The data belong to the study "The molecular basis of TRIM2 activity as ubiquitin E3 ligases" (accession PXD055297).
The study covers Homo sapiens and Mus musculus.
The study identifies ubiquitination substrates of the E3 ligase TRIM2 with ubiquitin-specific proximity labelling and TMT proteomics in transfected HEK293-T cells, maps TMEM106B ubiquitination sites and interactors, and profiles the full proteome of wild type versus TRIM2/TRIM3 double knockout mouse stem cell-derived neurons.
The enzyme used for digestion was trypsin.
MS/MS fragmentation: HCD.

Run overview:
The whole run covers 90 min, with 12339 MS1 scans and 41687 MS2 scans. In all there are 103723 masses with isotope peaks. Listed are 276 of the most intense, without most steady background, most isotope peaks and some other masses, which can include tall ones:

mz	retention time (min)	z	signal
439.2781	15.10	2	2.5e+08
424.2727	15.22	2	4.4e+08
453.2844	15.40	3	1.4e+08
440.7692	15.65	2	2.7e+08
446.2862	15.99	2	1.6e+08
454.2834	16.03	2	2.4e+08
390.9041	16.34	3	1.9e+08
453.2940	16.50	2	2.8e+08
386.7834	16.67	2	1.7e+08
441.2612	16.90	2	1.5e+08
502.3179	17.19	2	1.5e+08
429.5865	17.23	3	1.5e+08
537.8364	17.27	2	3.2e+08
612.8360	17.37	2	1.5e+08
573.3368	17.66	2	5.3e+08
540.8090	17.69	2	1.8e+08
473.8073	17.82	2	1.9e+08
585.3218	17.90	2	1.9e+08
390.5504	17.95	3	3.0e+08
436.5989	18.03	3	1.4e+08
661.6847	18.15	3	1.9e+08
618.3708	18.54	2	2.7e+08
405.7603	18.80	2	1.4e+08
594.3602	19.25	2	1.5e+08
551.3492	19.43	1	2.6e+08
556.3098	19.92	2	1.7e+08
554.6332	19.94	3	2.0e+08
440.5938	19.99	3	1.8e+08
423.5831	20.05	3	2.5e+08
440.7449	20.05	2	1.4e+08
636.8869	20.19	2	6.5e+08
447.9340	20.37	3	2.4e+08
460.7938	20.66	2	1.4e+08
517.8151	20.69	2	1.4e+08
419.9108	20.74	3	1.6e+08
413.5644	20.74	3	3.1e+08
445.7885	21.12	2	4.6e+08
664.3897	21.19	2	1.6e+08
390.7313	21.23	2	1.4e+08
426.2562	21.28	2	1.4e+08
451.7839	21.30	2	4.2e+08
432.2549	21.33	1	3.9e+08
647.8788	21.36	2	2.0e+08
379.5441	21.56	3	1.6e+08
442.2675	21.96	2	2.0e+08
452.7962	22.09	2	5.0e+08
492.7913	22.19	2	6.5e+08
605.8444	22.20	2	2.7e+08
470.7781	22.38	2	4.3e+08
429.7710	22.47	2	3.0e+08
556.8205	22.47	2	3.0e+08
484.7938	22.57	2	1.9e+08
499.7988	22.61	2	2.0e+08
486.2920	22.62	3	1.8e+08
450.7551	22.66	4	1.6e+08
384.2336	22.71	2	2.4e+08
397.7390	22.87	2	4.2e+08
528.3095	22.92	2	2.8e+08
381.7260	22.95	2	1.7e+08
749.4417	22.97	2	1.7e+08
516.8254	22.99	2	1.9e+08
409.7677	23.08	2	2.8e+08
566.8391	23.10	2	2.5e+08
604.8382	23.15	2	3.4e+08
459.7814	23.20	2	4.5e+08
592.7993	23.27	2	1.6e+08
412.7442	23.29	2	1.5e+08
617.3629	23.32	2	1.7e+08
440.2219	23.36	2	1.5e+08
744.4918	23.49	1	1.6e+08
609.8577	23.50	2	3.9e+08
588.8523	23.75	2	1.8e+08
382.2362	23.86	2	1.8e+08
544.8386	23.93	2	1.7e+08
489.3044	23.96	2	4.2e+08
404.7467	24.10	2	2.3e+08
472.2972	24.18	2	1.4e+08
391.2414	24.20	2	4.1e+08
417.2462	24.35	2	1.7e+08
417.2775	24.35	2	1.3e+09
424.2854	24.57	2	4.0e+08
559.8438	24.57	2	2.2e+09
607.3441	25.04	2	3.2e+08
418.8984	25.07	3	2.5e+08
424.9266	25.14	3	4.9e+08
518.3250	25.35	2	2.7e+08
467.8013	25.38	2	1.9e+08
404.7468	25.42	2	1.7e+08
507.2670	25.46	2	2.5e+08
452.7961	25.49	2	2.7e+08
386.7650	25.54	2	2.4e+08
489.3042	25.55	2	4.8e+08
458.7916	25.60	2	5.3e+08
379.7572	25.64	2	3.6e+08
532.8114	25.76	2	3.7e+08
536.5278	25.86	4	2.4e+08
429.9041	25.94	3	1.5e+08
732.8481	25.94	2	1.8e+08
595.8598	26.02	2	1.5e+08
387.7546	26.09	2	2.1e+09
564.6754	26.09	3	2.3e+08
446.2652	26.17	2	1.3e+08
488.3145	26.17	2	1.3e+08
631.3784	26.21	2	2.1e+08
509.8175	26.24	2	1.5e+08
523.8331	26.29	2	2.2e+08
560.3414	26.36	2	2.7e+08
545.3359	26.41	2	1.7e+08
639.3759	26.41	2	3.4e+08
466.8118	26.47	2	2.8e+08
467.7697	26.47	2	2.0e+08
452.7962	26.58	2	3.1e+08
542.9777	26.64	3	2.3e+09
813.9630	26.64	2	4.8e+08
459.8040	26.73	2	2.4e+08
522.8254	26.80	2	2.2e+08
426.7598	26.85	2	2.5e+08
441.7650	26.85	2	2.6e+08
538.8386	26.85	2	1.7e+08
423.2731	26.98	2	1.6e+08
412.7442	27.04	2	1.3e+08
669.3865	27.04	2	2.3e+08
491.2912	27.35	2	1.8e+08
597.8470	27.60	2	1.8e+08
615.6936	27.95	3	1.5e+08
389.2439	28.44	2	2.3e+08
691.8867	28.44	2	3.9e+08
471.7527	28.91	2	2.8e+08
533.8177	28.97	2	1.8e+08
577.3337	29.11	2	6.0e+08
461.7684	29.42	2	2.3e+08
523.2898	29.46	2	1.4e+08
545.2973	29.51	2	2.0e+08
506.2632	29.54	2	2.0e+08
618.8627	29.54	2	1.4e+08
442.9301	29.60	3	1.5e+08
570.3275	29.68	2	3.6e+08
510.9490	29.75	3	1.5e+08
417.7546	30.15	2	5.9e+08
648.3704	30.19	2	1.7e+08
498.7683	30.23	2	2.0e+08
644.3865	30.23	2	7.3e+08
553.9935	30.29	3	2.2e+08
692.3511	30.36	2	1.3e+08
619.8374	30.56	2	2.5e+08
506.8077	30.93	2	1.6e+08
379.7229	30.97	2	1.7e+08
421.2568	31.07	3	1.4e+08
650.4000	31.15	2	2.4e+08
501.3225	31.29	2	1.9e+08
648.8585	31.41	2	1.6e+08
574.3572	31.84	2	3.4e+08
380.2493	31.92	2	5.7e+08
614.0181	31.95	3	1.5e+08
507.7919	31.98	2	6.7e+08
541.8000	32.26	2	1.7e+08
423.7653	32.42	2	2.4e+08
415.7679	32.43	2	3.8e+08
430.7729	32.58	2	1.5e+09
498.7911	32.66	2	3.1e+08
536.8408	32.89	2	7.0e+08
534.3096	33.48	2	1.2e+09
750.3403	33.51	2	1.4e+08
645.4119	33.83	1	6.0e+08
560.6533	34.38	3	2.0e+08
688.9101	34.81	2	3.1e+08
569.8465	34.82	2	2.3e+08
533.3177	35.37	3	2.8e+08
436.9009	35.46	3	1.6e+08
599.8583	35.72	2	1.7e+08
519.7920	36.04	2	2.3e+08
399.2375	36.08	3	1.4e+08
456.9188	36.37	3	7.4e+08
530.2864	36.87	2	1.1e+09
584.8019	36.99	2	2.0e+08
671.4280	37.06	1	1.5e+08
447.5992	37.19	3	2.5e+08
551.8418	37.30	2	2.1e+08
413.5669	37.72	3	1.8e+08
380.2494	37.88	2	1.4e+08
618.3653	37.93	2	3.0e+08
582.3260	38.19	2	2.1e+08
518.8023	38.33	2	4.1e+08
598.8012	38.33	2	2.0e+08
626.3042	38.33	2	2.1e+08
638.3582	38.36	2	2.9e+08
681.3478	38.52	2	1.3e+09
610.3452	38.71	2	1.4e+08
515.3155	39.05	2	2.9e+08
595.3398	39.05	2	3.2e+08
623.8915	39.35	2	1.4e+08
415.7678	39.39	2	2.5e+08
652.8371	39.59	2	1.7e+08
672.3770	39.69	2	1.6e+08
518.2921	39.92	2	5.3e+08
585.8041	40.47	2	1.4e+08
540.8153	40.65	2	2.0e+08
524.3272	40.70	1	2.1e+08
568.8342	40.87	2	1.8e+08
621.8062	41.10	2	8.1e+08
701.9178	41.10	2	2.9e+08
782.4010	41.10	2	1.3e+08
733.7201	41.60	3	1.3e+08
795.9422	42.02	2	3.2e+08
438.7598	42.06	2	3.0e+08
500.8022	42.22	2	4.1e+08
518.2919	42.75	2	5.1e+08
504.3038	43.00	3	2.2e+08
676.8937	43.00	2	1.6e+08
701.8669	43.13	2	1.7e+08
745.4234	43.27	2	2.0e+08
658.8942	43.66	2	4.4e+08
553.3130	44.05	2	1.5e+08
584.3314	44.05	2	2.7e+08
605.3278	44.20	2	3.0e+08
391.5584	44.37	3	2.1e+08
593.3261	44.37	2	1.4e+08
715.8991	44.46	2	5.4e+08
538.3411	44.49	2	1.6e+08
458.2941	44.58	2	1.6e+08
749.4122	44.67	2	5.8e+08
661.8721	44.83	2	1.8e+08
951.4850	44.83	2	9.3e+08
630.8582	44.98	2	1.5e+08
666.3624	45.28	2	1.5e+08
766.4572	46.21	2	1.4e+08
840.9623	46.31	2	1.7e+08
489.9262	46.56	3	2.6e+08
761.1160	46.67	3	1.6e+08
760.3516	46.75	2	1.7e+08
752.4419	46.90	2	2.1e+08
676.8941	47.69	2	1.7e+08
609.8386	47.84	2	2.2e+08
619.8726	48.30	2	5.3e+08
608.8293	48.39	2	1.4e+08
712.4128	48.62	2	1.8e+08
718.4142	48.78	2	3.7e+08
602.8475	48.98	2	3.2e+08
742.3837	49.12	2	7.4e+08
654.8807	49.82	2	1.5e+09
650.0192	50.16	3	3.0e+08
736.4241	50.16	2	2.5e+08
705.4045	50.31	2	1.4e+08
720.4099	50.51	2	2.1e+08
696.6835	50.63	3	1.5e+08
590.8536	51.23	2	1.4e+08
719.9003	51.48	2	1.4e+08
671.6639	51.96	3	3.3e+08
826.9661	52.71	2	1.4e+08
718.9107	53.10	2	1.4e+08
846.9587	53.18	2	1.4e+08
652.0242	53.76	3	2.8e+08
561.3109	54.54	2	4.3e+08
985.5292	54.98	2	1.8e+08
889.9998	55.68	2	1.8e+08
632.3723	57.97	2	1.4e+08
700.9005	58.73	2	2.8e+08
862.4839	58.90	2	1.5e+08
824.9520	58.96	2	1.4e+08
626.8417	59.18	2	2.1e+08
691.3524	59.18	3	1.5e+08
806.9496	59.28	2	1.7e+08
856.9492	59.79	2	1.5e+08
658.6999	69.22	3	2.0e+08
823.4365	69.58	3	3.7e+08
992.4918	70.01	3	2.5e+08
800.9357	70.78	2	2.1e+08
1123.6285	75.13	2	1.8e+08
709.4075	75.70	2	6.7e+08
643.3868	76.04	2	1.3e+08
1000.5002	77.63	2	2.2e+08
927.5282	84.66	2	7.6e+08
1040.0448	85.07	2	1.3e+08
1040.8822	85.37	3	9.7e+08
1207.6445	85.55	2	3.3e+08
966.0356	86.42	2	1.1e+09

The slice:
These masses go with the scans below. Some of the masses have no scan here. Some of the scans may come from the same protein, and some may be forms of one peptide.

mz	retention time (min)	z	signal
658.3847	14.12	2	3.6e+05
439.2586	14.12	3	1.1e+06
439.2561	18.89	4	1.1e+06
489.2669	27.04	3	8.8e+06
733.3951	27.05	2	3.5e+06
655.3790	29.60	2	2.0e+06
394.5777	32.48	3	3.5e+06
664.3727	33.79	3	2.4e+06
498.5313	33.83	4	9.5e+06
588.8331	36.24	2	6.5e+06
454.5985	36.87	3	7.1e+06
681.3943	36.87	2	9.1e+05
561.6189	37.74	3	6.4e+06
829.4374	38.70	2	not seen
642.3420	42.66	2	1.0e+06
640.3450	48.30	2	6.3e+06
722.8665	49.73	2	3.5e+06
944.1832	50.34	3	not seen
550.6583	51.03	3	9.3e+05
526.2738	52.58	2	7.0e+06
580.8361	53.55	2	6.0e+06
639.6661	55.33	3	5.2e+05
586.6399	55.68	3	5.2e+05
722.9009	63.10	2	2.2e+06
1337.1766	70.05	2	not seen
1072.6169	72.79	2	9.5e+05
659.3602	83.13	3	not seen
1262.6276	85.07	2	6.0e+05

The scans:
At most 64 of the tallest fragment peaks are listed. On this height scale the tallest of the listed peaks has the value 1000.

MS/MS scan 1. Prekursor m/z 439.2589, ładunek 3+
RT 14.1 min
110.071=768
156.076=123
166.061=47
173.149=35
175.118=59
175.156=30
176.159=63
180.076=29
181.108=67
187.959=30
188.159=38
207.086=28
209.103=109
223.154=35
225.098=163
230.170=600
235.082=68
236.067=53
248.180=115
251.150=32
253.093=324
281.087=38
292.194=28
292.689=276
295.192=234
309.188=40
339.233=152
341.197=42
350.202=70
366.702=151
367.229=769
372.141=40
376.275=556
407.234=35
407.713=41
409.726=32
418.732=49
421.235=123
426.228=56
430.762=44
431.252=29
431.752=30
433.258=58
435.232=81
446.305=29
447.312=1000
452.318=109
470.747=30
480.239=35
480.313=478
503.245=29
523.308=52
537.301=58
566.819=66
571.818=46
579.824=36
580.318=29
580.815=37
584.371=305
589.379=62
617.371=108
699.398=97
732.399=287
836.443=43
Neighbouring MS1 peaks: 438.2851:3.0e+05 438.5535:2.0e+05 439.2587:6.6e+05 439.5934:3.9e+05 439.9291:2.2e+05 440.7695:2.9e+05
What each peak is:
  447.312 y2+
  367.229 b1+
  110.071 H immonium
  230.170 whole tag
  376.275 y1+
  480.313 b2+
  253.093 int. HD
  584.371 y3+
  732.399 b4+
  292.689 y3++
  225.098 int. HD-CO
  339.233 a1+
  366.702 b4++
  452.318 a2+
  209.103 int. HA
  617.371 b3+
  699.398 y4+
  435.232 b5++
  350.202 y4++
  181.108 int. HA-CO
  589.379 a3+
  433.258 precursor-H2O+++
  426.228 b5-H2O++
  418.732 y5++
  341.197 y4-H2O++
  309.188 b3++
  223.154 int. IH-CO
  409.726 y5-H2O++
  251.150 int. IH
  470.747 b6++
Top hit: (tmt)-HIHDHAK(tmt) 99%
Source protein: Ubiquitin carboxyl-terminal hydrolase 22 (Usp22, Q5DU02)

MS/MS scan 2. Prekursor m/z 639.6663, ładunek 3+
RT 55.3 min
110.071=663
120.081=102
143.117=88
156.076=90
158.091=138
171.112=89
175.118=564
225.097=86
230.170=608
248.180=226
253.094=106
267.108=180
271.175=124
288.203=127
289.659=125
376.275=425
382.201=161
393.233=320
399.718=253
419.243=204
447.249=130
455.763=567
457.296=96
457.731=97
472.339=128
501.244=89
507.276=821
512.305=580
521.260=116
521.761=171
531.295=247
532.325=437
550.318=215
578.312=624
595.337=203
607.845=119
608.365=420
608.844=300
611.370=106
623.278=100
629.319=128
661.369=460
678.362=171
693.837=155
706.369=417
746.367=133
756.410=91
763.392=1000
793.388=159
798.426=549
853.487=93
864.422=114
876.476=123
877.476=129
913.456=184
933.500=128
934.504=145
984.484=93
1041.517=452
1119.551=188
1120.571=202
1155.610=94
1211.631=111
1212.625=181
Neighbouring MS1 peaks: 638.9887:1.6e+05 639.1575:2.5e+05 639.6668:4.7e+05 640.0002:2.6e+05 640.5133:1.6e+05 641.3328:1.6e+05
What each peak is:
  763.392 b5+
  507.276 b2+
  110.071 H immonium
  578.312 b3+
  230.170 whole tag
  175.118 y1+
  798.426 y6+
  661.369 y5+
  1041.517 y9+
  532.325 y4+
  706.369 b4+
  393.233 b1+
  399.718 y6++
  550.318 a3+
  419.243 y3+
  1119.551 b9+
  913.456 y7+
  267.108 int. HE
  934.504 b7+ isotope
  158.091 y1-NH3+
  746.367 b5-NH3+
  877.476 b6+ isotope
  933.500 b7+
  288.203 y2+
  271.175 y2-NH3+
  876.476 b6+
  521.260 y9++
  253.094 int. DH
  984.484 y8+
  171.112 int. GL
  143.117 int. GL-CO
  225.097 int. DH-CO
Top hit: (tmt)-YNAQGLGADHELMLR 99%
Source protein: Pyridine nucleotide-disulfide oxidoreductase domain-containing protein 1 (Pyroxd1, Q3TMV7)

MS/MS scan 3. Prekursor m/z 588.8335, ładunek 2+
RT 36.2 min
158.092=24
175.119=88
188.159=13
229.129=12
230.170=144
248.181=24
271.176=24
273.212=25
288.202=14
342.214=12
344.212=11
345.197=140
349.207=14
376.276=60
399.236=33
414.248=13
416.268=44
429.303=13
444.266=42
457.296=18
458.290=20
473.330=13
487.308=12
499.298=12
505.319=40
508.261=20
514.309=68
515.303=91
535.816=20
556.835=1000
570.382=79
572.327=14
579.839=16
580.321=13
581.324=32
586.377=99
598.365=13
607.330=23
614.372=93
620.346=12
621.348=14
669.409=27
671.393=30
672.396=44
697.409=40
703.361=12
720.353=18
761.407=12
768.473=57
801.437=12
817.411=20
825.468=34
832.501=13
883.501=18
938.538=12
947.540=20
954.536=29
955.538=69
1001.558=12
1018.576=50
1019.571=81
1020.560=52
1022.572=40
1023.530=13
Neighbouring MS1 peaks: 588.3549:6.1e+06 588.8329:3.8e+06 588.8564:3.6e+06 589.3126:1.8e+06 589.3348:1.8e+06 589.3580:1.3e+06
What each peak is:
  556.835 precursor-CH4SO++
  230.170 whole tag
  345.197 b1+
  586.377 a4+
  614.372 b4+
  515.303 b3+
  175.119 y1+
  768.473 y7-CH4SO+
  444.266 b2+
  697.409 b5-CH4SO+
  825.468 b6-CH4SO+
  399.236 y3-NH3+
  669.409 y6-CH4SO+
  158.092 y1-NH3+
  271.176 y2-NH3+
  288.202 y2+
  598.365 y5-CH4SO+
  580.321 precursor-NH3++
  761.407 b5+
  499.298 y4-CH4SO+
  487.308 a3+
Top hit: (tmt)-DVAVM(ox)QLR 99%
Source protein: Coatomer subunit alpha (Copa, Q8CIE6)

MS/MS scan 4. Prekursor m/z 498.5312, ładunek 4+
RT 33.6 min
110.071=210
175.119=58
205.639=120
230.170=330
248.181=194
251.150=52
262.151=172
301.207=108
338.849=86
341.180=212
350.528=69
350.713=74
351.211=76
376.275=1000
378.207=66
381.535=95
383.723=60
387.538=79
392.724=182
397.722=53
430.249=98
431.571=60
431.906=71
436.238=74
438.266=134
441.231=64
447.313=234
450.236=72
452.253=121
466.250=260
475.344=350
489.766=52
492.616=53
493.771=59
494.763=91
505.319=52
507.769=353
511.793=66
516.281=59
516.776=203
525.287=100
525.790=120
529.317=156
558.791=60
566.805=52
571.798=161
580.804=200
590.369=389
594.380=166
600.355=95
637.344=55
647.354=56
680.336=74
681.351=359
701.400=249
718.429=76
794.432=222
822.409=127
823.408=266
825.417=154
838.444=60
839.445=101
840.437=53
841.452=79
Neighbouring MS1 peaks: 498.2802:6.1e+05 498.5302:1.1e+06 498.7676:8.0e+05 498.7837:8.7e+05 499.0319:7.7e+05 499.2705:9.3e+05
What each peak is:
  376.275 y1+
  590.369 y3+
  681.351 b4+
  507.769 b7-H2O++
  475.344 y2+
  230.170 whole tag
  466.250 b6++
  701.400 y4-NH3+
  794.432 b5+
  341.180 b4++
  110.071 H immonium
  516.776 b7++
  580.804 b8++
  571.798 b8-H2O++
  438.266 b2+
  301.207 b1+
  387.538 b8+++
  718.429 y4+
  350.713 y4-H2O++
  637.344 b9++
  397.722 b5++
  251.150 int. IH
Top hit: (tmt)-AHQDIHTQLQDVK(tmt) 99%
Source protein: Golgi integral membrane protein 4 (Golim4, Q8BXA1)

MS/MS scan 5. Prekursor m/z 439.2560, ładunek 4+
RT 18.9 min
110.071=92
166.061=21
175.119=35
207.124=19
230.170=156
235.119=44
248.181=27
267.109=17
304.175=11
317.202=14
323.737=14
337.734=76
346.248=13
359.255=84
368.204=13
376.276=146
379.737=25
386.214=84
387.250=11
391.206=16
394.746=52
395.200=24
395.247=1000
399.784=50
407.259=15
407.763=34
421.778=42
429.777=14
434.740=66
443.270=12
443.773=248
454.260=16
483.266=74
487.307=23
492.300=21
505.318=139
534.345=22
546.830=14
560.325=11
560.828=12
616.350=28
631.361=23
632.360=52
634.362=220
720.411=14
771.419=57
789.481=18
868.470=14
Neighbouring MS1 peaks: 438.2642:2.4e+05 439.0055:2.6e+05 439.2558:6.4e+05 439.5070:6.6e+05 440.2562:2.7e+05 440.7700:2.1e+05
What each peak is:
  395.247 b3++
  443.773 b4++
  634.362 y3+
  230.170 whole tag
  376.276 y1+
  505.318 y2+
  110.071 H immonium
  386.214 y4++
  337.734 b2++
  483.266 y6++
  434.740 y5++
  771.419 y4+
  235.119 int. PH
  616.350 y3-H2O+
  487.307 y2-H2O+
  492.300 b5++
  207.124 int. PH-CO
  789.481 b3+
  267.109 int. HE
  868.470 y5+
  317.202 b1+
  560.828 b6++
Top hit: (tmt)-SK(tmt)DPPHEEK(tmt) 99%
Source protein: 480-kDa ankyrinG (Ank3, W6PPR4)

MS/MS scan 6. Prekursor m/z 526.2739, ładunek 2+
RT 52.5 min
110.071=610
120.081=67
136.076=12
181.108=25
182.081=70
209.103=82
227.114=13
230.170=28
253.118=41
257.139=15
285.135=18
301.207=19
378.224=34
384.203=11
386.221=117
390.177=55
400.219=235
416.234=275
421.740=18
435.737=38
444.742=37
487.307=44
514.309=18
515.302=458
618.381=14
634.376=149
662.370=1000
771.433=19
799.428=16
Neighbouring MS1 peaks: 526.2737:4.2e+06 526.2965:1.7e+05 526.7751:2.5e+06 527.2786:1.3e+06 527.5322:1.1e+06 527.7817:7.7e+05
What each peak is:
  662.370 b4+
  110.071 H immonium
  515.302 b3+
  416.234 b2+
  400.219 b5++
  634.376 a4+
  209.103 int. HA
  182.081 y1+
  120.081 F immonium
  390.177 y3+
  487.307 a3+
  253.118 y2+
  435.737 b6++
  230.170 whole tag
  181.108 int. HA-CO
  771.433 a5+
  301.207 b1+
  285.135 int. FH
  799.428 b5+
  257.139 int. FH-CO
  136.076 Y immonium
  384.203 int. VFH
Top hit: (tmt)-ADVFHAY 99%
Source protein: Cullin-associated NEDD8-dissociated protein 1 (Cand1, Q6ZQ38)

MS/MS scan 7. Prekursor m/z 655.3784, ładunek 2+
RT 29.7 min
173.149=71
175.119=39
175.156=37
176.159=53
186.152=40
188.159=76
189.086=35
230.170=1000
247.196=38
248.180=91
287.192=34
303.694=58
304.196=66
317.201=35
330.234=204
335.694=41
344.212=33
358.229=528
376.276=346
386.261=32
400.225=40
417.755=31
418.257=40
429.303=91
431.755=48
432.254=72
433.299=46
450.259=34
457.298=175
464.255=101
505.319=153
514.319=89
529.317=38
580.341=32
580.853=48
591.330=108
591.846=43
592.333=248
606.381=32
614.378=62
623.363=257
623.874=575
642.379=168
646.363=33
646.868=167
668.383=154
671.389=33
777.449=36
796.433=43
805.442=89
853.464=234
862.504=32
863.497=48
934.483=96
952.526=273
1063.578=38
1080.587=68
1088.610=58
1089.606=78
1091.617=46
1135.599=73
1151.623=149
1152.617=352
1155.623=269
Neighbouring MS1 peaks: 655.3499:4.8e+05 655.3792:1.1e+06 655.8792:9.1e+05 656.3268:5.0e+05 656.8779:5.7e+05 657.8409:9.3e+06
What each peak is:
  230.170 whole tag
  358.229 b1+
  376.276 y1+
  952.526 y6+
  853.464 y5+
  330.234 a1+
  457.298 b2+
  642.379 b4+
  646.868 precursor-NH3++
  668.383 y3+
  505.319 y2+
  934.483 b6+
  429.303 a2+
  514.319 b3+
  805.442 b5+
  777.449 a5+
Top hit: (tmt)-QVGQYEK(tmt) 99%
Source protein: 480-kDa ankyrinG (Ank3, W6PPR4)

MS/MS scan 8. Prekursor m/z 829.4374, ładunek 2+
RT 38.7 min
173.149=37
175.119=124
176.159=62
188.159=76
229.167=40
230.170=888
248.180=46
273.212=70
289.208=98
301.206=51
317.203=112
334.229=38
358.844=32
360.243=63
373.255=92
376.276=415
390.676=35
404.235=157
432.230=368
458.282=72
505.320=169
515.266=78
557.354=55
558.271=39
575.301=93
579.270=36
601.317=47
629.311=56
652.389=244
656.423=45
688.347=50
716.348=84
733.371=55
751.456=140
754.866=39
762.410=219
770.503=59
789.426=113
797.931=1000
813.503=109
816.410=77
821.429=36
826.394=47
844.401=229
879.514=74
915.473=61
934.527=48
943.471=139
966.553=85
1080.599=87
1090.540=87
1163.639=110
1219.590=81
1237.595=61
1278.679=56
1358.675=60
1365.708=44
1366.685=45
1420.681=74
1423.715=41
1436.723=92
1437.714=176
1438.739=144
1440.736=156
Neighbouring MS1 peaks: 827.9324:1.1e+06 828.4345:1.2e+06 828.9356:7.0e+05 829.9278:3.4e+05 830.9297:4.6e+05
What each peak is: -
Top hit: unidentified

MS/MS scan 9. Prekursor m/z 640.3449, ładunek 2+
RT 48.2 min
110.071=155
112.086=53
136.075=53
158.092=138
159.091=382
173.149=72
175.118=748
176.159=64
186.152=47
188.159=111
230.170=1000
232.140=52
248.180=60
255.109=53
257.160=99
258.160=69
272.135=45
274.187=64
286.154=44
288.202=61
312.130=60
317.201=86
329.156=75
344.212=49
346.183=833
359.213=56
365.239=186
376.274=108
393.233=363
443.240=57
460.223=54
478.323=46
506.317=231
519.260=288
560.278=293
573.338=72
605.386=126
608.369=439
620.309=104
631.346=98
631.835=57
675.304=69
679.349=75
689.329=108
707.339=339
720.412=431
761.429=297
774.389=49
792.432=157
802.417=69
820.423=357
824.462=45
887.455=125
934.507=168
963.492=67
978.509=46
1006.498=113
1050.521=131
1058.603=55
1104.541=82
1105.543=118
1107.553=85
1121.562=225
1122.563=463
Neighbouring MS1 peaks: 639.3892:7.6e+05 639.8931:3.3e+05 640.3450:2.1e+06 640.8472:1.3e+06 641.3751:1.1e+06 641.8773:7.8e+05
What each peak is:
  230.170 whole tag
  175.118 y1+
  159.091 W immonium
  820.423 b6+
  707.339 b5+
  761.429 y6+
  519.260 b3+
  792.432 a6+
  158.092 y1-NH3+
  1006.498 b7+
  689.329 b5-H2O+
  620.309 b4+
  257.160 y2-NH3+
  631.346 precursor-H2O++
  317.201 b1+
  679.349 a5+
  802.417 b6-H2O+
  963.492 y8+
  274.187 y2+
  443.240 y3-NH3+
  631.835 precursor-NH3++
  112.086 R-NH3 immonium
  978.509 a7+
Top hit: (tmt)-SSDTSLWVR 99%
Source protein: CMP-sialic acid transporter (Slc35a1, Q61420)

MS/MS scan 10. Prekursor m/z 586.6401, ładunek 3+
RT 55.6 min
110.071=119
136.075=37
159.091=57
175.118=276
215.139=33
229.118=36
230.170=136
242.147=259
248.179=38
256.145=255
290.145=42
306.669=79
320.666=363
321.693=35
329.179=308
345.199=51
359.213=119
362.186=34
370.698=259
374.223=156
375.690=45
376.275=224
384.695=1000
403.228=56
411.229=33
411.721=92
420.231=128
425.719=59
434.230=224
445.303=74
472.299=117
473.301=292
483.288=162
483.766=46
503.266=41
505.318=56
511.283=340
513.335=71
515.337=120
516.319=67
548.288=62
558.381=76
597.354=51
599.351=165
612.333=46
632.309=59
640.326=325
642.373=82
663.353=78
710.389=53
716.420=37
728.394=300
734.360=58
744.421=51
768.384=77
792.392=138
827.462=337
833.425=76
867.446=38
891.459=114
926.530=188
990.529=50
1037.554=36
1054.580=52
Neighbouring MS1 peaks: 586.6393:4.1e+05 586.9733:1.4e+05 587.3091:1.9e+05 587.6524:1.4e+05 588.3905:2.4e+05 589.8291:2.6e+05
What each peak is:
  384.695 b5++
  320.666 b4++
  511.283 b3+
  827.462 y7-CH4SO+
  640.326 b4+
  728.394 y6-CH4SO+
  175.118 y1+
  256.145 b3++
  434.230 b6++
  926.530 y8-CH4SO+
  599.351 y5-CH4SO+
  483.288 a3+
  374.223 b2+
  792.392 y6+
  230.170 whole tag
  110.071 H immonium
  891.459 y7+
  663.353 y5+
  768.384 b5+
  516.319 y4+
  548.288 b8++
  425.719 b6-NH3++
  403.228 y3+
  990.529 y8+
  612.333 a4+
  483.766 b7++
  375.690 b5-H2O++
  290.145 y2+
  867.446 b6+
  229.118 int. VE
Top hit: (tmt)-SGHEQVVEM(ox)LLDR 99%
Source protein: 480-kDa ankyrinG (Ank3, W6PPR4)

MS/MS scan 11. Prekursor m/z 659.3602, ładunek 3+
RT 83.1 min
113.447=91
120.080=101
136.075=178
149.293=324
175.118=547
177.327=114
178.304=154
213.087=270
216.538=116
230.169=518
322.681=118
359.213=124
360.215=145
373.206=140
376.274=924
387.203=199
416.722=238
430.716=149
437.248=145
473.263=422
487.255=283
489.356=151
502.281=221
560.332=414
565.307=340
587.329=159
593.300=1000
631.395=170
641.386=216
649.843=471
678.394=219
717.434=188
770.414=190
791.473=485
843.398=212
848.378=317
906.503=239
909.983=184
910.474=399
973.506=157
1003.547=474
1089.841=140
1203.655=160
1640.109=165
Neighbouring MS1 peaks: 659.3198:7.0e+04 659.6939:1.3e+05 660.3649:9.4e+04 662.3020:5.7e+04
What each peak is:
  593.300 b8++
  175.118 y1+
  230.169 whole tag
  791.473 y6+
  1003.547 y8+
  649.843 b9++
  565.307 y4+
  487.255 b6++
  213.087 int. PD
  906.503 y7+
  502.281 y8++
  678.394 y5+
  843.398 b5-NH3+
  387.203 b4++
  770.414 b11++
  136.075 Y immonium
  1203.655 y10+
  973.506 b6+
  430.716 b5++
  437.248 y3+
  359.213 b1+
  322.681 b3++
Top hit: (tmt)-EREESLPDLLQYVR 99%
Source protein: Kelch-like protein 12 (Klhl12, Q8BZM0)

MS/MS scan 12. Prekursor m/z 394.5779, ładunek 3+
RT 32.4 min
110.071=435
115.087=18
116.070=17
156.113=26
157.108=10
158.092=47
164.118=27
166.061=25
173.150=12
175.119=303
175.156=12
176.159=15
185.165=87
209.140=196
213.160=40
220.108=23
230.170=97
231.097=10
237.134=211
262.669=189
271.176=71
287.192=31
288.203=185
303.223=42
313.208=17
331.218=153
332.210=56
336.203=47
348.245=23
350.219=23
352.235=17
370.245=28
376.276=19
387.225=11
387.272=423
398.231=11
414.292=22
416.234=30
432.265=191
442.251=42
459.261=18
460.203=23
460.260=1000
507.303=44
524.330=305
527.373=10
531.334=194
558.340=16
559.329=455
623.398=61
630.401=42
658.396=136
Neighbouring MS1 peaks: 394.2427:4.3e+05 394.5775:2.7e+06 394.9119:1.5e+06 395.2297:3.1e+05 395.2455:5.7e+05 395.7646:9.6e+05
What each peak is:
  460.260 b2+
  559.329 b3+
  110.071 H immonium
  387.272 y3+
  524.330 y4+
  175.119 y1+
  237.134 int. VH
  209.140 int. VH-CO
  531.334 a3+
  432.265 a2+
  262.669 y4++
  288.203 y2+
  331.218 b1+
  658.396 b4+
  230.170 whole tag
  185.165 int. VI-CO
  271.176 y2-NH3+
  623.398 y5+
  158.092 y1-NH3+
  336.203 int. VVH
  507.303 y4-NH3+
  630.401 a4+
  442.251 b2-H2O+
  303.223 a1+
  213.160 int. VI
  370.245 y3-NH3+
  350.219 int. HVI
  398.231 b5++
  157.108 y1-H2O+
Top hit: (tmt)-TEVVHVIR 99%
Source protein: 480-kDa ankyrinG (Ank3, W6PPR4)

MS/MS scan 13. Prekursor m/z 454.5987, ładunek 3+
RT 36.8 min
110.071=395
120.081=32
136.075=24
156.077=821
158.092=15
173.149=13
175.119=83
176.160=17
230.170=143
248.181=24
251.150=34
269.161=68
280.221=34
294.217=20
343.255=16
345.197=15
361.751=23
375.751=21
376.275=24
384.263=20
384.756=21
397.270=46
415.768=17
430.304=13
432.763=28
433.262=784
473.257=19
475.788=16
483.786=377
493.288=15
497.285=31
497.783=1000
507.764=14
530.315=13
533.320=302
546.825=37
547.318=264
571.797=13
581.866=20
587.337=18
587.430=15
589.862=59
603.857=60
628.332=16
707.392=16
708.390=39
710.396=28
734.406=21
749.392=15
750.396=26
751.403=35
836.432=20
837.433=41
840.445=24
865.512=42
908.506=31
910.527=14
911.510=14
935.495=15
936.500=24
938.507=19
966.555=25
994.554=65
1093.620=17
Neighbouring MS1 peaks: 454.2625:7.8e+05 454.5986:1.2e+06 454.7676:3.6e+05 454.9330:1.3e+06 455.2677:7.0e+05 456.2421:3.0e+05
What each peak is:
  497.783 b4++
  156.077 y1+
  433.262 b3++
  110.071 H immonium
  547.318 b5++
  230.170 whole tag
  269.161 y2+
  994.554 b4+
  603.857 b6++
  865.512 b3+
  251.150 y2-H2O+
  136.075 Y immonium
  375.751 b2++
  294.217 b1++
  1093.620 b5+
  587.430 b1+
Top hit: (tmt)-K(tmt)YDEVLH 95%
Source protein: Coatomer subunit alpha (Copa, Q8CIE6)

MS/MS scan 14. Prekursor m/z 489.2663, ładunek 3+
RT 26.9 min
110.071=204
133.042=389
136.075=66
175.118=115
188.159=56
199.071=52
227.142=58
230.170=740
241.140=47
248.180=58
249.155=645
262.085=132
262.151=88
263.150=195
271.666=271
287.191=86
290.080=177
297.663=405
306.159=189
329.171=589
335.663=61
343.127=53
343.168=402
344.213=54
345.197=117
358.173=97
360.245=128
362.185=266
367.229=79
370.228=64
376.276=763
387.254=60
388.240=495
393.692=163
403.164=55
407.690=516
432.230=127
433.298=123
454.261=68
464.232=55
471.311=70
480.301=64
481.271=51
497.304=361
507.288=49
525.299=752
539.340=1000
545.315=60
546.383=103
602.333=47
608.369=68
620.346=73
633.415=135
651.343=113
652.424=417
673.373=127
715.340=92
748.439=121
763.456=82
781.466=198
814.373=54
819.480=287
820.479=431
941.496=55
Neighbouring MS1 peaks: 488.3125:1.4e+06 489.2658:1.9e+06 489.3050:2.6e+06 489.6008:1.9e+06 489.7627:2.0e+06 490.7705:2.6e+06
What each peak is:
  539.340 y2+
  376.276 y1+
  525.299 b3+
  230.170 whole tag
  407.690 b5++
  388.240 b2+
  652.424 y3+
  343.168 b4++
  133.042 C(cam) immonium
  497.304 a3+
  110.071 H immonium
  781.466 y4+
  263.150 b3++
  290.080 int. C(cam)E
  262.085 int. C(cam)E-CO
  360.245 a2+
  287.191 b1+
  763.456 y4-H2O+
  136.075 Y immonium
  370.228 b2-H2O+
  403.164 int. C(cam)EL
  464.232 b6++
  941.496 y5+
  814.373 b5+
  507.288 b3-H2O+
Top hit: (tmt)-GTHC(cam)ELYK(tmt) 99%
Source protein: Delta and Notch-like epidermal growth factor-related receptor (Dner, Q8JZM4)

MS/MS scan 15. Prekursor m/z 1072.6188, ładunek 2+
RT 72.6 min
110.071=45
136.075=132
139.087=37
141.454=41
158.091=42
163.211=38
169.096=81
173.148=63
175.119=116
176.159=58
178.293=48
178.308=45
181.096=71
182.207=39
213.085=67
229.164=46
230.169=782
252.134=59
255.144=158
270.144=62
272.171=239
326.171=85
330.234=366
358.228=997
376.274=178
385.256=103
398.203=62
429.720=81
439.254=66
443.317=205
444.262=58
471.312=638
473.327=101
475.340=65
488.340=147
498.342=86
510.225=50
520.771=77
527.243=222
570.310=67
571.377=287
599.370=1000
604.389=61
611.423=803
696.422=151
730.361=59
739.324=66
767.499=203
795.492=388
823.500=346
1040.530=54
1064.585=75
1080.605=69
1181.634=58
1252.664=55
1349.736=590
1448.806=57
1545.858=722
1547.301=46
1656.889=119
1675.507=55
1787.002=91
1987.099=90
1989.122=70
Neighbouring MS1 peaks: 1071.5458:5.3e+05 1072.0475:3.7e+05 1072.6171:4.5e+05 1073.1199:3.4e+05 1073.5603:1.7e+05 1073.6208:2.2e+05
What each peak is:
  599.370 b3+
  358.228 b1+
  611.423 y5+
  230.169 whole tag
  1545.858 y14+
  471.312 b2+
  1349.736 y12+
  795.492 b5+
  330.234 a1+
  823.500 y7+
  571.377 a3+
  272.171 y2+
  527.243 int. PATQE
  443.317 a2+
  767.499 a5+
  255.144 y2-NH3+
  696.422 b4+
  1656.889 y15-NH3+
  175.119 y1+
  385.256 y3+
  1787.002 y16+
  498.342 y4+
  326.171 int. PDI
  169.096 int. PA
  1080.605 y9+
  213.085 int. PD
  439.254 int. PDII
  398.203 int. PATQ
  270.144 int. PAT
  252.134 int. PAT-H2O
  1448.806 y13+
  158.091 y1-NH3+
Top hit: (tmt)-QLQPVPATQEPDIILPR 99%
Source protein: Delta and Notch-like epidermal growth factor-related receptor (Dner, Q8JZM4)

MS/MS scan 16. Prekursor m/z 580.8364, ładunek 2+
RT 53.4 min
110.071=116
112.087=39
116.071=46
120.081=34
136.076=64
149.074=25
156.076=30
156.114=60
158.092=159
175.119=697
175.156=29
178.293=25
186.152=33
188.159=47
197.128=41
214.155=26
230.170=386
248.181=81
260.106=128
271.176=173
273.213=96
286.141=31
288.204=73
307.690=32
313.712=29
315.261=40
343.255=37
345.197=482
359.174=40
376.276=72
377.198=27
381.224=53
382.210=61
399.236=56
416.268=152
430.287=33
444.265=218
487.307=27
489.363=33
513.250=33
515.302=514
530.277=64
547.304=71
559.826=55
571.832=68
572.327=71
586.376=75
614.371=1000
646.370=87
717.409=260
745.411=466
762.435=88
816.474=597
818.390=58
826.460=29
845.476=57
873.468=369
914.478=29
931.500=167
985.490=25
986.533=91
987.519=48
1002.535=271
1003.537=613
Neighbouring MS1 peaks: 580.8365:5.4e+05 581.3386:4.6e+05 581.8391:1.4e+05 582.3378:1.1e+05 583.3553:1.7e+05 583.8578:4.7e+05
Against scan 3, the neutral mass is about 15.99 Da lighter. Recurring here: scan 3's b1+, b2+, b3+, b4+, y1+ and y2+. Shifted by that mass: that scan's b5+ to 745.411.
What each peak is:
  614.371 b4+
  175.119 y1+
  816.474 y7+
  515.302 b3+
  345.197 b1+
  745.411 b5+
  230.170 whole tag
  873.468 b6+
  717.409 y6+
  444.265 b2+
  271.176 y2-NH3+
  158.092 y1-NH3+
  260.106 int. MQ
  646.370 y5+
  586.376 a4+
  288.204 y2+
  547.304 y4+
  572.327 precursor-NH3++
  571.832 precursor-H2O++
  530.277 y4-NH3+
  845.476 a6+
  399.236 y3-NH3+
  359.174 int. VMQ
  112.087 R-NH3 immonium
  487.307 a3+
Top hit: (tmt)-DVAVMQLR 99%
Source protein: Coatomer subunit alpha (Copa, Q8CIE6)

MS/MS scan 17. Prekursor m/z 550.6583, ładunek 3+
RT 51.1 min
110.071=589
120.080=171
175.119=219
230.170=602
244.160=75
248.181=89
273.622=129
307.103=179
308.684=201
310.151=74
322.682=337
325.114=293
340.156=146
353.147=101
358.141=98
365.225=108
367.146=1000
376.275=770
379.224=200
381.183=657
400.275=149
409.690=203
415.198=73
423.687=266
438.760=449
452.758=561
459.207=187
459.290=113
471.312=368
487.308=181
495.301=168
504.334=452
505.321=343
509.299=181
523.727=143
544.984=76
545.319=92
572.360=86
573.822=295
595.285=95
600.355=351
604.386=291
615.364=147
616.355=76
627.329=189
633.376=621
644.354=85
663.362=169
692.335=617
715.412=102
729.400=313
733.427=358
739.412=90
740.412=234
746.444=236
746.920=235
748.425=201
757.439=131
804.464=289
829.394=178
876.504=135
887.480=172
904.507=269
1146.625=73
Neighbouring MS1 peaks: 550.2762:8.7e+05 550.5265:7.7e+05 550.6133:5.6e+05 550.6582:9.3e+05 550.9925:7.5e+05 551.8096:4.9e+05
What each peak is:
  376.275 y1+
  633.376 y3+
  230.170 whole tag
  452.758 b5++
  504.334 y2+
  322.682 b3++
  573.822 b7++
  904.507 b5+
  740.412 b4-NH3+
  379.224 b4++
  627.329 b3-NH3+
  509.299 b6++
  487.308 y2-NH3+
  887.480 b5-NH3+
  120.080 F immonium
  495.301 y6-NH3++
  615.364 y3-H2O+
  876.504 y5-NH3+
  757.439 b4+
  545.319 precursor-NH3+++ isotope
  644.354 b3+
  544.984 precursor-NH3+++
  616.355 a3+
  244.160 y2-NH3++
  1146.625 b7+
Top hit: (tmt)-REELFIEQK(tmt) 99%
Source protein: U3 small nucleolar RNA-associated protein NOL7 (Nol7, Q9D7Z3)
Another precursor seems to contribute: (tmt)-LGAEEM(ox)ALATHHPSAFDR (4+, m/z 550.28): y1+ 175.119, b2+ 400.275, b3+ 471.312, y5+ 595.285, b4+ 600.355, y6+ 692.335, b5+ 729.400, y7+ 829.394

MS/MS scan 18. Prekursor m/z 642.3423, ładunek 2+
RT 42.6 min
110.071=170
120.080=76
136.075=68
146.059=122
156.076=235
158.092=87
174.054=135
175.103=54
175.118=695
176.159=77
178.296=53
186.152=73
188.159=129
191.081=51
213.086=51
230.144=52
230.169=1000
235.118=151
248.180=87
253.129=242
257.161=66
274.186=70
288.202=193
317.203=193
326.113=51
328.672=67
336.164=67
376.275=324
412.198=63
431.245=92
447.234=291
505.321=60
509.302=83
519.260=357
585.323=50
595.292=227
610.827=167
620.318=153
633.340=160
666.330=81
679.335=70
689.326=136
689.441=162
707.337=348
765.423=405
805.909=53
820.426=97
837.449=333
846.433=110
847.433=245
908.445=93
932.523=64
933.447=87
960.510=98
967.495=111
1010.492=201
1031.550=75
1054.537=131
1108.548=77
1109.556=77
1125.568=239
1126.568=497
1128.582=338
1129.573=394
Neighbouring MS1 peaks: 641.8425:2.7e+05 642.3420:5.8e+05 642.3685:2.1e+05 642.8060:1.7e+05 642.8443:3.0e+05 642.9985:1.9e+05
Against scan 9, this peptide measures about 3.99 Da heavier. Recurring here: that scan's b1+, b3+, b4+, b5+, b6+, y1+ and y2+. Moved by the same mass: that scan's b7+ to 1010.492, y6+ to 765.423, y8+ to 967.495.
What each peak is:
  230.169 whole tag
  175.118 y1+
  765.423 y6+
  519.260 b3+
  707.337 b5+
  447.234 y3-NH3+
  1010.492 b7+
  317.203 b1+
  633.340 precursor-H2O++
  620.318 b4+
  689.326 b5-H2O+
  967.495 y8+
  820.426 b6+
  158.092 y1-NH3+
  1109.556 b8+
  274.186 y2+
  257.161 y2-NH3+
Top hit: (tmt)-SSDTSLW(kyn)VR 90%
Source protein: CMP-sialic acid transporter (Slc35a1, Q61420)

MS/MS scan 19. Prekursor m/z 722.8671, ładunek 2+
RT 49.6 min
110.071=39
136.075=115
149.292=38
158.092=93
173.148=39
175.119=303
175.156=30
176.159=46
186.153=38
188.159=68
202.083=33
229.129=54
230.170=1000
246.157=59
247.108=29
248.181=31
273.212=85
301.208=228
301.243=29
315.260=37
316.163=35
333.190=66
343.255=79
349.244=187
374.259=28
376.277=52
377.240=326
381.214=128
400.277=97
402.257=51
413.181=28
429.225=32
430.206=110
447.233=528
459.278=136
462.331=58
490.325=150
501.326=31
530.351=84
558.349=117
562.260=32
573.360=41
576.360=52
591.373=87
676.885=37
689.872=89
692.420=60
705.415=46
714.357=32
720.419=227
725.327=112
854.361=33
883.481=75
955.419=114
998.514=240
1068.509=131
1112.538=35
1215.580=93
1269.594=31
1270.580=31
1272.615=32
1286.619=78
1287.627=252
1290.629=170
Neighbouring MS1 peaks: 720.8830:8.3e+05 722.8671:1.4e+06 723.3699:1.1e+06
What each peak is:
  230.170 whole tag
  447.233 y4+
  377.240 b1+
  175.119 y1+
  998.514 b6+
  720.419 b4+
  349.244 a1+
  490.325 b2+
  1068.509 y9+
  136.075 Y immonium
  955.419 y8+
  725.327 y6+
  430.206 y4-NH3+
  158.092 y1-NH3+
  591.373 b3+
  883.481 b5+
  333.190 y3+
  692.420 a4+
  246.157 y2+
  462.331 a2+
  229.129 y2-NH3+
  573.360 b3-H2O+
  1112.538 b7+
  316.163 y3-NH3+
  854.361 y7+
  202.083 int. NS
  562.260 y5+
  429.225 y4-H2O+
  714.357 precursor-NH3++
Top hit: (tmt)-FITEYDNSAR 99%
Source protein: Periphilin-1 (Pphln1, Q8K2H1)

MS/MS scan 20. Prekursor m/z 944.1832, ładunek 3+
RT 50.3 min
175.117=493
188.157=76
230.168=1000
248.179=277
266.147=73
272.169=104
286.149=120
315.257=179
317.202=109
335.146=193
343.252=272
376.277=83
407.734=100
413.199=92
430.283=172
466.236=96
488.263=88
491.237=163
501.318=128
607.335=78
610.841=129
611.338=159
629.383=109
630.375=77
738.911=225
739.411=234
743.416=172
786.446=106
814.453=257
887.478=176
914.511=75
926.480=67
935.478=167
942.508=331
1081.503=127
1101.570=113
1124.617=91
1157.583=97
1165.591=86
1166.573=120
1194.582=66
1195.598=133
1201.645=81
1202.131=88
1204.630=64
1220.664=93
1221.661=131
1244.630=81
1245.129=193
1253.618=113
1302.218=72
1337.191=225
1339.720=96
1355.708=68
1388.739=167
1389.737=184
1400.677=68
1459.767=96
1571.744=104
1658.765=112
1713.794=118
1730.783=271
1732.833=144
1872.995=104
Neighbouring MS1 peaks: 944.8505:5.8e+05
What each peak is:
  230.168 whole tag
  175.117 y1+
  942.508 b8+
  343.252 b1+
  814.453 b7+
  739.411 y14++ isotope
  738.911 y14++
  1245.129 y25++ isotope
  1389.737 y13-NH3+ isotope
  315.257 a1+
  887.478 y8+
  430.283 b2+
  743.416 b6+
  1388.739 y13-NH3+
  611.338 y11-NH3++ isotope
  1221.661 b23++
  610.841 y11-NH3++
  501.318 b3+
  1101.570 y22++
  629.383 b4+
  1459.767 y14-NH3+
  1220.664 y11-NH3+
  413.199 int. PSVE
  1165.591 y23++
  1244.630 y25++
  914.511 a8+
  266.147 int. PAP
Top hit: (tmt)-LSAQGGAQPSVEAPAPPRPTATQLTR 90%
Source protein: Mitochondrial glutamate carrier 1 (Slc25a22, Q9D6M3)

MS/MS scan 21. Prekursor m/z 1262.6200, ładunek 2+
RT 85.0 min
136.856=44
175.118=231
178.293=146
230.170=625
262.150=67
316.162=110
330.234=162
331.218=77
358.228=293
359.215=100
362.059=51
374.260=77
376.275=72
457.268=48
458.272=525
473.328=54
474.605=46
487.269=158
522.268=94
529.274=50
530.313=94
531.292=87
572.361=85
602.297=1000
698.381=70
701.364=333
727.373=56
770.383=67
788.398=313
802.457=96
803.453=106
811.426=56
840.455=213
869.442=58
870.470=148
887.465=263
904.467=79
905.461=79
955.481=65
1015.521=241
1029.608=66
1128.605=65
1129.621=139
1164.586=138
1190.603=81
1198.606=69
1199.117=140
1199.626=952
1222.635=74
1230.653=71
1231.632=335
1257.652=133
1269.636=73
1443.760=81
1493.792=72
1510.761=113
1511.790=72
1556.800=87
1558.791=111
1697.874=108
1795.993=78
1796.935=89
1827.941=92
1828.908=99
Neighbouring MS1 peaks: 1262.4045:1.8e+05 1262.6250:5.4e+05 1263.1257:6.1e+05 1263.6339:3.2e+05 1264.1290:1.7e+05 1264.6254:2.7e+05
What each peak is:
  602.297 b3+
  230.170 whole tag
  458.272 y4-CH4SO+
  701.364 b4+
  788.398 b5+
  358.228 b1+
  887.465 b6+
  1015.521 b7+
  175.118 y1+
  330.234 a1+
  487.269 b2+
  1257.652 b9+
  522.268 y4+
  1556.800 b12+
  770.383 b5-H2O+
  262.150 y2+
  1128.605 b8+
Top hit: (tmt)-QEDVSVQLEALDIM(ox)ADM(ox)LSR 99%
Source protein: Cullin-associated NEDD8-dissociated protein 1 (Cand1, Q6ZQ38)

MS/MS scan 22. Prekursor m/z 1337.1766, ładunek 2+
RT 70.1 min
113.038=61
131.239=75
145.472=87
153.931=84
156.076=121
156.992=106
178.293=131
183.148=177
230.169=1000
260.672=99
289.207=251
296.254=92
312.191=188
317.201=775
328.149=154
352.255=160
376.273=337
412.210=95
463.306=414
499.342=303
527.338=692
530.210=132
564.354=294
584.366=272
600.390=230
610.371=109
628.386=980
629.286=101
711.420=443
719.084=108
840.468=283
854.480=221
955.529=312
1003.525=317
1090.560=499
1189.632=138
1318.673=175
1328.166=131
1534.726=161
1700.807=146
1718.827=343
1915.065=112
What each peak is:
  230.169 whole tag
  628.386 b4+
  317.201 b1+
  527.338 b3+
  1090.560 y7+
  711.420 y4+
  463.306 y2+
  1718.827 y13+
  376.273 y1+
  1003.525 y6+
  955.529 b7+
  499.342 a3+
  564.354 y3+
  840.468 y5+
  289.207 a1+
  600.390 a4+
  854.480 b6+
  312.191 int. PLT
  1318.673 y9+
  328.149 int. TPE
  1700.807 y13-H2O+
  1189.632 y8+
  530.210 int. PSSEE
  1328.166 precursor-H2O++
  610.371 b4-H2O+
Top hit: (tmt)-SPLTPETPSSEEVSYEFTSK(tmt) 99%
Source protein: 480-kDa ankyrinG (Ank3, W6PPR4)

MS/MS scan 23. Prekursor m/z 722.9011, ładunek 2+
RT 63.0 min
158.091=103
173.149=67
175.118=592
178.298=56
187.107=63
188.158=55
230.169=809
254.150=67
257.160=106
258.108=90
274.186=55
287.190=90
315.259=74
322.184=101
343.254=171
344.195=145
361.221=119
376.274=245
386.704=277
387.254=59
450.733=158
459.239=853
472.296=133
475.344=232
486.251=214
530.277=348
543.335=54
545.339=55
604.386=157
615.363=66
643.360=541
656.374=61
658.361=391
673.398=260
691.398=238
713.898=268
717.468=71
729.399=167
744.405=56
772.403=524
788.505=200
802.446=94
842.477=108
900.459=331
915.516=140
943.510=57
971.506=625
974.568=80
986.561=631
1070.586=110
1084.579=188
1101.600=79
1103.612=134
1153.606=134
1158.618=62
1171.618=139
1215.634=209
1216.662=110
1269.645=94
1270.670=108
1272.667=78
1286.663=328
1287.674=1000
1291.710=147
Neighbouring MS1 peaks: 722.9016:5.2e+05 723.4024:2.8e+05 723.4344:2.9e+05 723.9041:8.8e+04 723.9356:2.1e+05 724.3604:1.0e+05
What each peak is:
  459.239 b3+
  230.169 whole tag
  986.561 y9+
  971.506 b8+
  175.118 y1+
  643.360 b5+
  772.403 b6+
  530.277 b4+
  900.459 b7+
  713.898 precursor-H2O++
  673.398 y6+
  1084.579 b9+
  344.195 y3-NH3+
  915.516 y8+
  1171.618 b10+
  1153.606 b10-H2O+
  361.221 y3+
  1270.670 b11+
  257.160 y2-NH3+
  158.091 y1-NH3+
  802.446 y7+
  258.108 int. EQ
  287.190 b1+
  1101.600 y10+
  615.363 a5+
  187.107 int. SV
  1158.618 y11+
  656.374 y6-NH3+
  744.405 a6+
  545.339 y5+
  274.186 y2+
Top hit: (tmt)-GGDALEQALSVR 99%
Source protein: RNA polymerase II subunit A C-terminal domain phosphatase (Ctdp1, Q7TSG2)

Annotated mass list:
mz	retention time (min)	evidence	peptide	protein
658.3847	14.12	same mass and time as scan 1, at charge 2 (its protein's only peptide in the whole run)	(tmt)-HIHDHAK(tmt)	Usp22 (rests on one peptide)
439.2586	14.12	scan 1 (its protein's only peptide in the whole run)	(tmt)-HIHDHAK(tmt)	Usp22 (rests on one peptide)
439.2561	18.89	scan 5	(tmt)-SK(tmt)DPPHEEK(tmt)	Ank3
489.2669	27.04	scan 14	(tmt)-GTHC(cam)ELYK(tmt)	Dner
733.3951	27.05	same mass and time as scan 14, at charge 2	(tmt)-GTHC(cam)ELYK(tmt)	Dner
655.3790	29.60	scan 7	(tmt)-QVGQYEK(tmt)	Ank3
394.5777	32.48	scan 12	(tmt)-TEVVHVIR	Ank3
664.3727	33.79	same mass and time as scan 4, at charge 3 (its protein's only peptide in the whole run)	(tmt)-AHQDIHTQLQDVK(tmt)	Golim4 (rests on one peptide)
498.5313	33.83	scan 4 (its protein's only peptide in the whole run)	(tmt)-AHQDIHTQLQDVK(tmt)	Golim4 (rests on one peptide)
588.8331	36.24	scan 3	(tmt)-DVAVM(ox)QLR	Copa
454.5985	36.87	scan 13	(tmt)-K(tmt)YDEVLH	Copa
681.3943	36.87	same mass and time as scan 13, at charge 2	(tmt)-K(tmt)YDEVLH	Copa
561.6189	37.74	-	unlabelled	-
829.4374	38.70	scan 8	unlabelled	-
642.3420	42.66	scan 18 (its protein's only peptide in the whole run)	(tmt)-SSDTSLW(kyn)VR	Slc35a1 (rests on one peptide)
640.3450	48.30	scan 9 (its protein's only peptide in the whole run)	(tmt)-SSDTSLWVR	Slc35a1 (rests on one peptide)
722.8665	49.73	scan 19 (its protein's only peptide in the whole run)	(tmt)-FITEYDNSAR	Pphln1 (rests on one peptide)
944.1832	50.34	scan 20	(tmt)-LSAQGGAQPSVEAPAPPRPTATQLTR	Slc25a22
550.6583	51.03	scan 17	(tmt)-REELFIEQK(tmt)	Nol7
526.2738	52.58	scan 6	(tmt)-ADVFHAY	Cand1
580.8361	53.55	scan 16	(tmt)-DVAVMQLR	Copa
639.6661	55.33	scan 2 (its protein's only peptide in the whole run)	(tmt)-YNAQGLGADHELMLR	Pyroxd1 (rests on one peptide)
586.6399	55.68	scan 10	(tmt)-SGHEQVVEM(ox)LLDR	Ank3
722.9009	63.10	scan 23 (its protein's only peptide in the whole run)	(tmt)-GGDALEQALSVR	Ctdp1 (rests on one peptide)
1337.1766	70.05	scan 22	(tmt)-SPLTPETPSSEEVSYEFTSK(tmt)	Ank3
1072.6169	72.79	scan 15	(tmt)-QLQPVPATQEPDIILPR	Dner
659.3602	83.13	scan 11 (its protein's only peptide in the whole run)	(tmt)-EREESLPDLLQYVR	Klhl12 (rests on one peptide)
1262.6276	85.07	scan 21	(tmt)-QEDVSVQLEALDIM(ox)ADM(ox)LSR	Cand1

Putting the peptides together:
- Scans 3, 13 and 16: 2 peptides of Coatomer subunit alpha (Copa, Q8CIE6). These scans cover residues 351-358 and 607-613 of its 1224 residues.
- Scans 5, 7, 10, 12 and 22: 5 peptides of 480-kDa ankyrinG (Ank3, W6PPR4). These scans cover residues 311-323, 2157-2164, 2721-2729, 3145-3164 and 3851-3857 of its 4332 residues.
- Scans 6 and 21: 2 peptides of Cullin-associated NEDD8-dissociated protein 1 (Cand1, Q6ZQ38). These scans cover residues 145-164 and 392-398 of its 1230 residues.
- Scans 14 and 15: 2 peptides of Delta and Notch-like epidermal growth factor-related receptor (Dner, Q8JZM4). These scans cover residues 152-168 and 537-544 of its 737 residues.